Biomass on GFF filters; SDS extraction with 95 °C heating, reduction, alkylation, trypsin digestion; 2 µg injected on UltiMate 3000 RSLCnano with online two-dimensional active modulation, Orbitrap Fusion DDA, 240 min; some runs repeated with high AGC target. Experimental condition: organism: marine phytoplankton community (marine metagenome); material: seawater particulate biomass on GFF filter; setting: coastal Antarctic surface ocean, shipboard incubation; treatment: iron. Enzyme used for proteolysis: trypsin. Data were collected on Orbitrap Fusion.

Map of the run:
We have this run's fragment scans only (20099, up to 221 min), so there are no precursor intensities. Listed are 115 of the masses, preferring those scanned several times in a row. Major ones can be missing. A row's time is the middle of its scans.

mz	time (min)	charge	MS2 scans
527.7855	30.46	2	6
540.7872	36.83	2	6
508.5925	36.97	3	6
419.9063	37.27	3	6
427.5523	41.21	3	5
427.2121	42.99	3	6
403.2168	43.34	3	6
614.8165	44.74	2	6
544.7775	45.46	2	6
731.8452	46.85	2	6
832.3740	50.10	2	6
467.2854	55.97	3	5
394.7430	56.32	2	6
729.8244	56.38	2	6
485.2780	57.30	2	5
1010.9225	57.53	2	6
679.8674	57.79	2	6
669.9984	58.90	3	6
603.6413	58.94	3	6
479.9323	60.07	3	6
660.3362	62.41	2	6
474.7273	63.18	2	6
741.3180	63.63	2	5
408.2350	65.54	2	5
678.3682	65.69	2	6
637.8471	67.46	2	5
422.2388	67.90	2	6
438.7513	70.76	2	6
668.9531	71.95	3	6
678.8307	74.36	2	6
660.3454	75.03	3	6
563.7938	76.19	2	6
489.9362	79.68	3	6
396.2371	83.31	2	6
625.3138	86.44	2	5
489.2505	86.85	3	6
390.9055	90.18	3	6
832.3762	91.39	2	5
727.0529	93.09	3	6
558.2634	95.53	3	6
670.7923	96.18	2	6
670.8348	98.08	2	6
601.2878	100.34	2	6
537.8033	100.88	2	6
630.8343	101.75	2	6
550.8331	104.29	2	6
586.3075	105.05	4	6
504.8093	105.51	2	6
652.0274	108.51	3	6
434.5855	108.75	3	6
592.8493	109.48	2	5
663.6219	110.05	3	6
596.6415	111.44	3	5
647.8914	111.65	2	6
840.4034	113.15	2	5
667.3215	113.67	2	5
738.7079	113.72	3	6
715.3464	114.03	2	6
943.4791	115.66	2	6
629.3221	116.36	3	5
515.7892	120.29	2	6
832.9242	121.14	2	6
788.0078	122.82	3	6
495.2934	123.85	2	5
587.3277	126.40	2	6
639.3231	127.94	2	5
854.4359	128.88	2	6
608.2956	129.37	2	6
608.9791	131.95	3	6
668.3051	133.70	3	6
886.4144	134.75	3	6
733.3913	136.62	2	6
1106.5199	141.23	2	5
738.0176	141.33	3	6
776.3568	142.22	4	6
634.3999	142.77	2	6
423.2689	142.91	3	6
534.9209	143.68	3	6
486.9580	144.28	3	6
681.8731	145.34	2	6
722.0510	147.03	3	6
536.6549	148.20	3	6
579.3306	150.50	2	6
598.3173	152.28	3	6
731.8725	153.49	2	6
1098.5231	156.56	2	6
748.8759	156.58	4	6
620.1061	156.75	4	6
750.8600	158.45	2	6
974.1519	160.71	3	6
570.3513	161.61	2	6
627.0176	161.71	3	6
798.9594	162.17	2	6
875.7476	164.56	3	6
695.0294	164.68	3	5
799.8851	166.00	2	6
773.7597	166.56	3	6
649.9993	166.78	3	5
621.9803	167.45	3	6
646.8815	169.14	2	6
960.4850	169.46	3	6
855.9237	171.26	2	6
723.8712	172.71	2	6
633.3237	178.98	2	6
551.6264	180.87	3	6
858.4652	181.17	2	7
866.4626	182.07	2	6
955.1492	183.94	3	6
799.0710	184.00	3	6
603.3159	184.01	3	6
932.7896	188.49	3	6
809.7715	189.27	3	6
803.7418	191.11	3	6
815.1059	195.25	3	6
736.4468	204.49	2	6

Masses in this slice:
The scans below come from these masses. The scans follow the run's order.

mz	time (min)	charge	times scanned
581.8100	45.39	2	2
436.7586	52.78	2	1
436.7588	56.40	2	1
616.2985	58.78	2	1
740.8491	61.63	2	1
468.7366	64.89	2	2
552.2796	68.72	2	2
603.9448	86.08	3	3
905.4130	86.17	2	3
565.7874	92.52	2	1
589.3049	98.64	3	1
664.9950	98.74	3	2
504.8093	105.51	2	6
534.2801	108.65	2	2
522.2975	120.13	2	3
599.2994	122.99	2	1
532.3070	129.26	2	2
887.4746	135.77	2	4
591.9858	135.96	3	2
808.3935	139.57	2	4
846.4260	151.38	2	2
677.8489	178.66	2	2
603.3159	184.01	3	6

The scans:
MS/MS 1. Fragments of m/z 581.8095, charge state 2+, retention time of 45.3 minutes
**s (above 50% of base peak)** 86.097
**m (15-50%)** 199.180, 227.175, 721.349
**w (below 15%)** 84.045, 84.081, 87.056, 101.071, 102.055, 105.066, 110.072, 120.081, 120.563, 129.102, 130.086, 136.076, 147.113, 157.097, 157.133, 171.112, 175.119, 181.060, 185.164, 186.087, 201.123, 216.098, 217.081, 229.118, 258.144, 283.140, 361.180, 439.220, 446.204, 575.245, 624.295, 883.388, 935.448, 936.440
Call: ILSQPGQYEK
Posterior probability: 98%
Matched peaks: imm. E-18 at 84.045; imm. K-17 at 84.081; imm. L/I at 86.097; imm. Q at 101.071; imm. E at 102.055; y1-18 at 129.102; y1-17 at 130.086; imm. Y at 136.076; y1 at 147.113; internal GQ at 186.087; a2 at 199.180; internal LS at 201.123; internal SQ at 216.098; b2 at 227.175; y2-18 at 258.144; internal QPG at 283.140; y6^2+ at 361.180; y3 at 439.220; internal PGQY at 446.204; internal PGQYE at 575.245; y5 at 624.295; y6 at 721.349; y8 at 936.440

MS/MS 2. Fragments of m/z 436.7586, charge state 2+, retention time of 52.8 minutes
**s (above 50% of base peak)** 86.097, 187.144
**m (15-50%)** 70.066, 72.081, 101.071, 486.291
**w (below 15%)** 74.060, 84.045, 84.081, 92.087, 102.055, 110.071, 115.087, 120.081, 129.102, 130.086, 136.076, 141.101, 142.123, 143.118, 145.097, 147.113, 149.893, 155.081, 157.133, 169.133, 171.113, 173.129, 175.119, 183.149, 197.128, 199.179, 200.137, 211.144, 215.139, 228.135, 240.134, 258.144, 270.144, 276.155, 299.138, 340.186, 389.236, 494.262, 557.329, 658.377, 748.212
Call: TLTAPLEK
Posterior probability: 99%
Matched peaks: imm. P at 70.066; a1 at 74.060; imm. E-18 at 84.045; imm. K-17 at 84.081; imm. L/I at 86.097; imm. E at 102.055; y1-18 at 129.102; y1-17 at 130.086; y1 at 147.113; internal PL-28 at 183.149; a2 at 187.144; b2-18 at 197.128; internal PL at 211.144; b2 at 215.139; y2-18 at 258.144; internal TAP at 270.144; y2 at 276.155; internal PLE at 340.186; y3 at 389.236; y4 at 486.291; y5 at 557.329; y6 at 658.377

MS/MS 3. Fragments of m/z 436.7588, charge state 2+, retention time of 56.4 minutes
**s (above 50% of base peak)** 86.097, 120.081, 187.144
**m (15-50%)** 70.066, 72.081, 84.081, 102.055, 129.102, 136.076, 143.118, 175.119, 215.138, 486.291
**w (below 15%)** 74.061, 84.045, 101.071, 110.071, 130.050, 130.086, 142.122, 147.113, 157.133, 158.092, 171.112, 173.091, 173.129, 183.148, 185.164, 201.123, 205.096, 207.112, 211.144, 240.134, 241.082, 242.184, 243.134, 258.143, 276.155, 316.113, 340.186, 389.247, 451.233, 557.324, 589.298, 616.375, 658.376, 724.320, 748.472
The same precursor as scan 2, but 4 min later. Shared peaks include scan 2's b2, y1, y2, y4, y5 and y6.
Call: TLTAPLEK
Posterior probability: 99%
Matched peaks: imm. P at 70.066; a1 at 74.061; imm. E-18 at 84.045; imm. K-17 at 84.081; imm. L/I at 86.097; imm. E at 102.055; y1-18 at 129.102; y1-17 at 130.086; y1 at 147.113; internal TA at 173.091; internal PL-28 at 183.148; a2 at 187.144; internal PL at 211.144; b2 at 215.138; internal LE at 243.134; y2-18 at 258.143; y2 at 276.155; internal PLE at 340.186; y4 at 486.291; y5 at 557.324; y6 at 658.376

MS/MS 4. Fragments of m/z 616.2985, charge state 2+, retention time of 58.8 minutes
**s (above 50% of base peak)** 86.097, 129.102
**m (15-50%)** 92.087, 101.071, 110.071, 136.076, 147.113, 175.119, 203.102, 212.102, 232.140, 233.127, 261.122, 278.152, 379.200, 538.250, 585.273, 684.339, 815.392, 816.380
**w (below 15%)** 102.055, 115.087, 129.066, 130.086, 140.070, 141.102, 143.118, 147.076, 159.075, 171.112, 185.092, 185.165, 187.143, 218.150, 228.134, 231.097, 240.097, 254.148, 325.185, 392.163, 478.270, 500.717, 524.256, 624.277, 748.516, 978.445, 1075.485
Call: GVPYMVTHDGR
Posterior probability: 99%
Matched peaks: imm. H at 110.071; a2 at 129.102; imm. Y at 136.076; y1 at 175.119; y2 at 232.140; b3 at 254.148; internal PYM at 392.163; y9^2+ at 538.250; y5 at 585.273; y6 at 684.339; y7 at 815.392; y8 at 978.445; y9 at 1075.485

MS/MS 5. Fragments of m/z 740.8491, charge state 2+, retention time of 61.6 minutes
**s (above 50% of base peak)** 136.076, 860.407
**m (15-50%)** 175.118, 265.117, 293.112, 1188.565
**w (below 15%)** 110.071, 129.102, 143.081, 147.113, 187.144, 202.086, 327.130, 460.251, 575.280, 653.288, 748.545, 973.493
Call: YEGGTIPSTDEGVR
Posterior probability: 90%
Matched peaks: imm. Y at 136.076; y1 at 175.118; a2 at 265.117; b2 at 293.112; y4 at 460.251; y5 at 575.280; y8 at 860.407; y9 at 973.493; y12 at 1188.565

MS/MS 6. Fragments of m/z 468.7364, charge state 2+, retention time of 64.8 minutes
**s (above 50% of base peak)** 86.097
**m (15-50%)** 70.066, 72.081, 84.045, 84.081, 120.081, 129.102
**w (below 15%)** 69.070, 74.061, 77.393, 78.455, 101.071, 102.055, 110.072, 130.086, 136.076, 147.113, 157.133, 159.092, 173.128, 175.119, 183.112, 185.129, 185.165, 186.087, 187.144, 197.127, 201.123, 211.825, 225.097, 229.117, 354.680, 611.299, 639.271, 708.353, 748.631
Call: none found

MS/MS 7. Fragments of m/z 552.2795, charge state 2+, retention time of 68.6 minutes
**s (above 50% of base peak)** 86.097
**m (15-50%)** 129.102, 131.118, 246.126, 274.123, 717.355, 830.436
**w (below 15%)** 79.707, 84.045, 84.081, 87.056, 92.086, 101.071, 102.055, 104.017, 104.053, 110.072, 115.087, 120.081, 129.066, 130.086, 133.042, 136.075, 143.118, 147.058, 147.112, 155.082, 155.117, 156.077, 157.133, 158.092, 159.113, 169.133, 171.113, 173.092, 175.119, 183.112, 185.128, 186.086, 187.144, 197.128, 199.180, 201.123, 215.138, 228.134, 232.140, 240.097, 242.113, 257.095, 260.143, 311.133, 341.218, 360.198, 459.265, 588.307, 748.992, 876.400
Call: LC(cam)IEEVQGR
Posterior probability: 99%
Matched peaks: imm. E-18 at 84.045; imm. L/I at 86.097; imm. Q at 101.071; imm. E at 102.055; imm. C(cam) at 133.042; y1-17 at 158.092; y1 at 175.119; internal QG at 186.086; internal VQ at 228.134; y2 at 232.140; a2 at 246.126; b2 at 274.123; y3 at 360.198; y4 at 459.265; y5 at 588.307; y6 at 717.355; y7 at 830.436

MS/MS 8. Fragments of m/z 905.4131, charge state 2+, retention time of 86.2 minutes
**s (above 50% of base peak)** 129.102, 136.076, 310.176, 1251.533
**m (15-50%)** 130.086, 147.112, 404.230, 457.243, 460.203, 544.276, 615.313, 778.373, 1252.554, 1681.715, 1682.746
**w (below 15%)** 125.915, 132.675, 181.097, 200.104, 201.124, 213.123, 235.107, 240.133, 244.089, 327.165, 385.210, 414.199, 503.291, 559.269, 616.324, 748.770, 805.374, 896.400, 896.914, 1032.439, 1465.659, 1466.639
Call: KSEDVTNEEYASFYK
Posterior probability: 99%
Matched peaks: y1-18 at 129.102; y1-17 at 130.086; imm. Y at 136.076; y1 at 147.112; internal VT at 201.124; internal YA at 235.107; y2 at 310.176; b3-18 at 327.165; y3 at 457.243; b4 at 460.203; y4 at 544.276; b5 at 559.269; y5 at 615.313; y6 at 778.373; prec-18^2+ at 896.400; b9 at 1032.439; y10 at 1251.533; y12 at 1465.659; y14 at 1681.715

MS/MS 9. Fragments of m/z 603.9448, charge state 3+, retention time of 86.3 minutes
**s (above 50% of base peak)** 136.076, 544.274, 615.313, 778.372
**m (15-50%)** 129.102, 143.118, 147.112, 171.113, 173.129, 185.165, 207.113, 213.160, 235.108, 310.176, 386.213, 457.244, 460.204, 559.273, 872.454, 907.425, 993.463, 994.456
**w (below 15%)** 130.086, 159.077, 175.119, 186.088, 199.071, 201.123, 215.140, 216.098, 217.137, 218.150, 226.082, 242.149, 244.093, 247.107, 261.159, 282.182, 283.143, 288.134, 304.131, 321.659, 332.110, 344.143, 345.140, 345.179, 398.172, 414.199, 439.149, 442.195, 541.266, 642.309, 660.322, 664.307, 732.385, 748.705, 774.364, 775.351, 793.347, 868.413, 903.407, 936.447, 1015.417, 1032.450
Same neutral mass as scan 8, in a different charge state and at about the same time. Recurring here: scan 8's b5, b9, y1, y2, y3, y4, y5 and y6.
Call: KSEDVTNEEYASFYK
Posterior probability: 99%
Matched peaks: y1-18 at 129.102; y1-17 at 130.086; imm. Y at 136.076; y1 at 147.112; internal AS at 159.077; internal VT-28 at 173.129; internal VT at 201.123; internal YA-28 at 207.113; internal TN at 216.098; internal NE-18 at 226.082; internal YA at 235.108; internal NE at 244.093; y2 at 310.176; b6-18^2+ at 321.659; internal SED at 332.110; internal EDV at 344.143; internal TNE at 345.140; b3 at 345.179; internal SFY at 398.172; b4-18 at 442.195; y3 at 457.244; b4 at 460.204; b5-18 at 541.266; y4 at 544.274; b5 at 559.273; y5 at 615.313; b6-18 at 642.309; b6 at 660.322; b7 at 774.364; y6 at 778.372; b8 at 903.407; y7 at 907.425; b9-17 at 1015.417; b9 at 1032.450
Likely co-fragmented peptide: VISIEYDPNR/2 at m/z 603.31, with y1 at 175.119; b2 at 213.160; y3 at 386.213; y5 at 664.307; y6 at 793.347; y8 at 993.463

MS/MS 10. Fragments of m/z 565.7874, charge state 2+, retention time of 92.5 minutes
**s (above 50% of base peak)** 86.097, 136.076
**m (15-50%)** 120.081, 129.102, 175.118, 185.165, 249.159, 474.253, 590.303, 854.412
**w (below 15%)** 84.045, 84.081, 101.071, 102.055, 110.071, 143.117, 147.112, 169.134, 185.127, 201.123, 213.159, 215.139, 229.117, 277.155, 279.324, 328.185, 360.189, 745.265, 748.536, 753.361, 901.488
Call: LYTYQLC(pam)R
Posterior probability: 35%
Could also be: LYTYQIC(pam)R - 35%
I/L variants: identical fragment masses.
Matched peaks, assuming the first: imm. Q-17 at 84.045; imm. L/I at 86.097; imm. Q at 101.071; imm. Y at 136.076; y1 at 175.118; a2 at 249.159; b2 at 277.155; b3-18 at 360.189; y4 at 590.303; y5 at 753.361; y6 at 854.412

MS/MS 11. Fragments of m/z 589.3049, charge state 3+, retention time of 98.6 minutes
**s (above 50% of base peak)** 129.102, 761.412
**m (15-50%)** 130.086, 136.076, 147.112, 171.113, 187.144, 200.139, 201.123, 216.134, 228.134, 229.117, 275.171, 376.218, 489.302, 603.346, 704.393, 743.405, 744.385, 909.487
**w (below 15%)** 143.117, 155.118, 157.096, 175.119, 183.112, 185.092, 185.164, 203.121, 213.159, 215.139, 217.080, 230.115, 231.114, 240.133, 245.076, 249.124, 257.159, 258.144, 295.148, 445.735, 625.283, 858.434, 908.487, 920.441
Call: SKSPTLDEFGTNLTQK
Posterior probability: 99%
Matched peaks: y1-18 at 129.102; y1-17 at 130.086; y1 at 147.112; internal SP-28 at 157.096; internal SP at 185.092; internal TL-28 at 187.144; internal NL-28 at 200.139; internal LD-28 at 201.123; internal TL at 215.139; b2 at 216.134; internal DE-28 at 217.080; internal NL at 228.134; internal LD at 229.117; internal TQ at 230.115; internal DE at 245.076; y2-18 at 257.159; y2-17 at 258.144; y2 at 275.171; y3 at 376.218; y8-18^2+ at 445.735; y4 at 489.302; y5 at 603.346; y6 at 704.393; y7-18 at 743.405; y7-17 at 744.385; y7 at 761.412; y8 at 908.487; y8 13C at 909.487

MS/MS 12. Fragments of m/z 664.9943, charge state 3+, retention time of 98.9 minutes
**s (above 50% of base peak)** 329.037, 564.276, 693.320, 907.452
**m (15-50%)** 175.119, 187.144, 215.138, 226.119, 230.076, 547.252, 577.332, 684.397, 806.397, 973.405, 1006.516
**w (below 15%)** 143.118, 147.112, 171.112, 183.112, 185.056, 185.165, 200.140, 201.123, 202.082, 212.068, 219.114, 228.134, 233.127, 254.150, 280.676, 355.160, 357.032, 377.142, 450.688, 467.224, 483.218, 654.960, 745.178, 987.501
Call: DNFKPQEQVTLEPYER
Posterior probability: 99%
Matched peaks: y1 at 175.119; internal VT-18 at 183.112; internal TL-28 at 187.144; internal QV-28 at 200.140; internal VT at 201.123; a2 at 202.082; b2-18 at 212.068; internal TL at 215.138; internal PQ at 226.119; internal QV at 228.134; b2 at 230.076; internal PQE at 355.160; b3 at 377.142; y3 at 467.224; internal PQEQ at 483.218; y4-17 at 547.252; y4 at 564.276; y5 at 693.320; y6 at 806.397; y7 at 907.452; y8 at 1006.516

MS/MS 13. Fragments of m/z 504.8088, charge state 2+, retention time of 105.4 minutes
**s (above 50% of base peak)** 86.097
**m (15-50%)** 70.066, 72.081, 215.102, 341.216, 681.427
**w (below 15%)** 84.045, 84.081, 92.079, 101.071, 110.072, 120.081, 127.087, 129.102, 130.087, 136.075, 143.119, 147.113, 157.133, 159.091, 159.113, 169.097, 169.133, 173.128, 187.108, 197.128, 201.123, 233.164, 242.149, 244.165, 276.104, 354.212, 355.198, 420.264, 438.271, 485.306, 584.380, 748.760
Call: VDLPVLQPK
Posterior probability: 99%
Matched peaks: imm. P at 70.066; imm. V at 72.081; imm. Q-17 at 84.045; imm. K-17 at 84.081; imm. L/I at 86.097; imm. Q at 101.071; y1-18 at 129.102; y1-17 at 130.087; y1 at 147.113; internal PV-28 at 169.133; a2 at 187.108; internal PV at 197.128; b2 at 215.102; internal LQ at 242.149; y2 at 244.165; y6^2+ at 341.216; y3-18 at 354.212; y3-17 at 355.198; internal PVLQ at 438.271; y4 at 485.306; y5 at 584.380; y6 at 681.427

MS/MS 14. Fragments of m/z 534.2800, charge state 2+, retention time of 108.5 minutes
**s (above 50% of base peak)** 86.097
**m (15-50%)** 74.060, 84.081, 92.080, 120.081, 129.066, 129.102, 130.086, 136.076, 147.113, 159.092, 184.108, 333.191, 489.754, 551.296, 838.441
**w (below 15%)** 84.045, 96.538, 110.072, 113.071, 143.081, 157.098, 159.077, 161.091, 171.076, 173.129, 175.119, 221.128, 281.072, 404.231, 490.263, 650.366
Call: AGTSTVFAWK
Posterior probability: 99%
Matched peaks: imm. T at 74.060; imm. K-17 at 84.081; imm. F at 120.081; b2 at 129.066; y1-18 at 129.102; y1-17 at 130.086; y1 at 147.113; internal GT at 159.077; imm. W at 159.092; y2 at 333.191; y3 at 404.231; y9-18^2+ at 489.754; y4 at 551.296; y5 at 650.366; y7 at 838.441

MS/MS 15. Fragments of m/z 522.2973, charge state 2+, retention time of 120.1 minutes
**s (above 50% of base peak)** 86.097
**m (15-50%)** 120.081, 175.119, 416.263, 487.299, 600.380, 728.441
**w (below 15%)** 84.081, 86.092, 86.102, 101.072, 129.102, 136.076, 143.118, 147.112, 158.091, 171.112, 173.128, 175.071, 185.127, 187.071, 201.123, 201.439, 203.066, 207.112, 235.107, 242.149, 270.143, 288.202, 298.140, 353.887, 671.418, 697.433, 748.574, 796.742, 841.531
Call: DSLGALAGAIR
Posterior probability: 99%
Matched peaks: imm. L/I at 86.097; internal LG-28 at 143.118; y1-17 at 158.091; internal LG at 171.112; internal SL-28 at 173.128; a2 at 175.071; y1 at 175.119; internal AL at 185.127; internal SL at 201.123; b2 at 203.066; internal LGA at 242.149; y2 at 288.202; b3-18 at 298.140; y4 at 416.263; y5 at 487.299; y6 at 600.380; y7 at 671.418; y8 at 728.441; y9 at 841.531

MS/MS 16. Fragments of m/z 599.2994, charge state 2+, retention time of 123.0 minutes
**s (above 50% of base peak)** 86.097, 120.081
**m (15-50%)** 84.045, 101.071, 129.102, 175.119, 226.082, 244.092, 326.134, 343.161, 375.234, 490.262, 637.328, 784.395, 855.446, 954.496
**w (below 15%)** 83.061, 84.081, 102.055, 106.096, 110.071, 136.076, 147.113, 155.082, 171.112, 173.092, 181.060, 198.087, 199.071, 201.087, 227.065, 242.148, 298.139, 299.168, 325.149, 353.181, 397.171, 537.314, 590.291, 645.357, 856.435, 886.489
Call: QDVAFFDTVR
Posterior probability: 99%
Matched peaks: imm. Q-17 at 84.045; a1 at 101.071; imm. F at 120.081; internal VA at 171.112; y1 at 175.119; b2-18 at 226.082; b2-17 at 227.065; b2 at 244.092; b3-18 at 325.149; b3-17 at 326.134; b3 at 343.161; y3 at 375.234; b4-17 at 397.171; y4 at 490.262; prec-18^2+ at 590.291; y5 at 637.328; y6 at 784.395; y8 at 954.496

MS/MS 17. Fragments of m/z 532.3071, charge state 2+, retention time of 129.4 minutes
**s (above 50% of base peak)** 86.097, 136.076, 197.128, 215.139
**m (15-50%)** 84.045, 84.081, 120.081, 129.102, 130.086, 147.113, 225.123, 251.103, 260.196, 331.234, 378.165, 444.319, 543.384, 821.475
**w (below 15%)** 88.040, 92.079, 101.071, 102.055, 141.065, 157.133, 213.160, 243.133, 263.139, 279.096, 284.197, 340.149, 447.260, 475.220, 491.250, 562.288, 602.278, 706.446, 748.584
Call: ELDYVLAIK
Posterior probability: 99%
Matched peaks: imm. E-18 at 84.045; imm. K-17 at 84.081; imm. L/I at 86.097; imm. D at 88.040; a1 at 102.055; y1-18 at 129.102; y1-17 at 130.086; imm. Y at 136.076; y1 at 147.113; internal VL at 213.160; a2 at 215.139; b2-18 at 225.123; b2 at 243.133; internal DY-28 at 251.103; y2 at 260.196; internal YV at 263.139; internal DY at 279.096; internal VLA at 284.197; y3 at 331.234; b3-18 at 340.149; internal DYV at 378.165; y4 at 444.319; internal YVLA at 447.260; internal LDYV at 491.250; y5 at 543.384; b5-18 at 602.278; y6 at 706.446; y7 at 821.475

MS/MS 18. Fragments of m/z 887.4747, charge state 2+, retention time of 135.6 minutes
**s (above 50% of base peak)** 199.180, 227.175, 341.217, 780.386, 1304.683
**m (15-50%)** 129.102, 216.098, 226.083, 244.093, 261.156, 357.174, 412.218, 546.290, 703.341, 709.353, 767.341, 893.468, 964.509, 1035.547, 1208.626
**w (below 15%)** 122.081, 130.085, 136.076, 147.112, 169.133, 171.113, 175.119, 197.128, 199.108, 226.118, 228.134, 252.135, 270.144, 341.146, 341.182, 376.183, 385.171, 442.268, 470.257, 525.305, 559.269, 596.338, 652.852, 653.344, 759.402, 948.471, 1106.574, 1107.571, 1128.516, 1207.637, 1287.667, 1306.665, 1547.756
Call: IINEPTAAAIAYGLDNK
Posterior probability: 99%
Matched peaks: y1-18 at 129.102; y1-17 at 130.085; imm. Y at 136.076; y1 at 147.112; internal GL at 171.113; internal PT at 199.108; a2 at 199.180; internal NE-28 at 216.098; internal NE-18 at 226.083; b2 at 227.175; internal IN at 228.134; internal NE at 244.093; internal PTA-18 at 252.135; y2 at 261.156; internal PTA at 270.144; internal NEP at 341.146; internal PTAA at 341.182; b3 at 341.217; internal INE at 357.174; y3 at 376.183; internal PTAAA at 412.218; a4 at 442.268; b4 at 470.257; internal PTAAAI at 525.305; y5 at 546.290; y13^2+ at 652.852; y6 at 709.353; y7 at 780.386; y8 at 893.468; y9 at 964.509; y10 at 1035.547; y11 at 1106.574; y11 13C at 1107.571; y12 at 1207.637; y13-17 at 1287.667; y13 at 1304.683; y15 at 1547.756

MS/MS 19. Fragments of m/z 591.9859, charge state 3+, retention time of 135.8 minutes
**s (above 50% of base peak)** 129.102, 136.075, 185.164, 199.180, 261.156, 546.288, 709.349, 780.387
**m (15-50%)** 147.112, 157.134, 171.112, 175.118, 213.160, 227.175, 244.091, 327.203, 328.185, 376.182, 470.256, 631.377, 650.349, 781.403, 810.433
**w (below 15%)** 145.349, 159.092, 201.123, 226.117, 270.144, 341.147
The same neutral mass as scan 18, at another charge and at about the same time. The peaks in common include scan 18's b2, b4, y1, y2, y3, y5, y6 and y7.
Call: IINEPTAAAIAYGLDNK
Posterior probability: 99%
Matched peaks: y1-18 at 129.102; imm. Y at 136.075; y1 at 147.112; internal GL at 171.112; a2 at 199.180; b2 at 227.175; internal NE at 244.091; y2 at 261.156; internal PTA at 270.144; internal AAAI at 327.203; internal NEP at 341.147; y3 at 376.182; b4 at 470.256; y5 at 546.288; b6-18 at 650.349; y6 at 709.349; y7 at 780.387; b8 at 810.433

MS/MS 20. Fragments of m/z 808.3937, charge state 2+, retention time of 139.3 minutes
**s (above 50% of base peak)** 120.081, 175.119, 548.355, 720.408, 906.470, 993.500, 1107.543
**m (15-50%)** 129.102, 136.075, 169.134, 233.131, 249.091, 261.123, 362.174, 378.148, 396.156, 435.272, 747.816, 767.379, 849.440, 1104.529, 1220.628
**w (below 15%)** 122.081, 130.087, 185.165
Call: M(ox)TFLHLFSSHSHR
Posterior probability: 99%
Matched peaks: imm. F at 120.081; y1 at 175.119; b2 at 249.091; b3-18 at 378.148; b3 at 396.156; y9 at 1107.543; y10 at 1220.628

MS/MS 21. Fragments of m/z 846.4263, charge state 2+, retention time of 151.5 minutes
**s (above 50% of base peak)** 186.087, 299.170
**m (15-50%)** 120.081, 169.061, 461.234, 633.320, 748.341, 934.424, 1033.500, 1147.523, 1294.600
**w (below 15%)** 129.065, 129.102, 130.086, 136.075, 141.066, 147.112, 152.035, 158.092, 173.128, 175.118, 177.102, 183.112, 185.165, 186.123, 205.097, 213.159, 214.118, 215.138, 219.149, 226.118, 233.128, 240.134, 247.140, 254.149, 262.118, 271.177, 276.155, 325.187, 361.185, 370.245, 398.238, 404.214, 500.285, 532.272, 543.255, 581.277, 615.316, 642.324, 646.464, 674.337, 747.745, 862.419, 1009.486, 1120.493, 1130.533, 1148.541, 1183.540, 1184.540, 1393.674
Call: GAIRFNVWDTAGQEK
Posterior probability: 99%
Matched peaks: imm. F at 120.081; b2 at 129.065; y1-18 at 129.102; y1-17 at 130.086; y1 at 147.112; internal GQ-28 at 158.092; internal GQ at 186.087; internal NV-28 at 186.123; internal NV at 214.118; internal FN at 262.118; y2 at 276.155; internal FNV at 361.185; y3 at 404.214; y4 at 461.234; y5 at 532.272; y6-18 at 615.316; y6 at 633.320; y7 at 748.341; y8 at 934.424; y9 at 1033.500; y10 at 1147.523; y11 at 1294.600

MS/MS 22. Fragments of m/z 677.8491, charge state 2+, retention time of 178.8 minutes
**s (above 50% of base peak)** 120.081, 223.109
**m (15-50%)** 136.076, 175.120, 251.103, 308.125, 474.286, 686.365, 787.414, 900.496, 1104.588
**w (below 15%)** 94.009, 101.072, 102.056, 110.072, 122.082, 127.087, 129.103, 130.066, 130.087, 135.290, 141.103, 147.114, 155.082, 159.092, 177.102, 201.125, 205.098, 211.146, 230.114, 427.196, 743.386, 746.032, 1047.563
Call: SYGFLTPDLWR
Posterior probability: 90%
Matched peaks: imm. F at 120.081; imm. Y at 136.076; imm. W at 159.092; y1 at 175.120; internal GF-28 at 177.102; internal GF at 205.098; a2 at 223.109; b2 at 251.103; b3 at 308.125; y3 at 474.286; y5 at 686.365; y6 at 787.414; y7 at 900.496; y8 at 1047.563; y9 at 1104.588

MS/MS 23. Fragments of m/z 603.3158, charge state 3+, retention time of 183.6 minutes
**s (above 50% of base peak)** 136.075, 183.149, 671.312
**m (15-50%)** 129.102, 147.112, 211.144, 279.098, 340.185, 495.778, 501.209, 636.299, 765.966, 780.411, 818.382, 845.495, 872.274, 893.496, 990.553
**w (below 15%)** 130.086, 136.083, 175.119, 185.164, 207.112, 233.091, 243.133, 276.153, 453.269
Call: HSEFIGFPIELYVEK
Posterior probability: 99%
Matched peaks: y1-18 at 129.102; y1-17 at 130.086; imm. Y at 136.075; y1 at 147.112; internal PI-28 at 183.149; internal PI at 211.144; internal IE at 243.133; y2 at 276.153; internal PIE at 340.185; internal PIEL at 453.269; y8^2+ at 495.778; b4 at 501.209; b6 at 671.312; y6 at 780.411; b7 at 818.382; y7 at 893.496; y8 at 990.553

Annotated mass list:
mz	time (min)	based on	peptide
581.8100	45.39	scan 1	ILSQPGQYEK
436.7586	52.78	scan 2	TLTAPLEK
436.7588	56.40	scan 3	TLTAPLEK
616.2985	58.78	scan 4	GVPYMVTHDGR
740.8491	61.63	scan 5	YEGGTIPSTDEGVR
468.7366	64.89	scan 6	unlabelled
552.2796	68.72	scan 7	LC(cam)IEEVQGR
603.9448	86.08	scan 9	KSEDVTNEEYASFYK
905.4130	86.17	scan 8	KSEDVTNEEYASFYK
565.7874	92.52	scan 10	LYTYQLC(pam)R (only a guess)
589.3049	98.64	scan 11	SKSPTLDEFGTNLTQK
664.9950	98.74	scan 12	DNFKPQEQVTLEPYER
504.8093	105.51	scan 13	VDLPVLQPK
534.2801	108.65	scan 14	AGTSTVFAWK
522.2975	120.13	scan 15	DSLGALAGAIR
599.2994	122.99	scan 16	QDVAFFDTVR
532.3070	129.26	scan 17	ELDYVLAIK
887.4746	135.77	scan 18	IINEPTAAAIAYGLDNK
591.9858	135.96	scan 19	IINEPTAAAIAYGLDNK
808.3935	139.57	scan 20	M(ox)TFLHLFSSHSHR
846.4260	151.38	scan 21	GAIRFNVWDTAGQEK
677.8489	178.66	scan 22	SYGFLTPDLWR
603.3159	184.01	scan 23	HSEFIGFPIELYVEK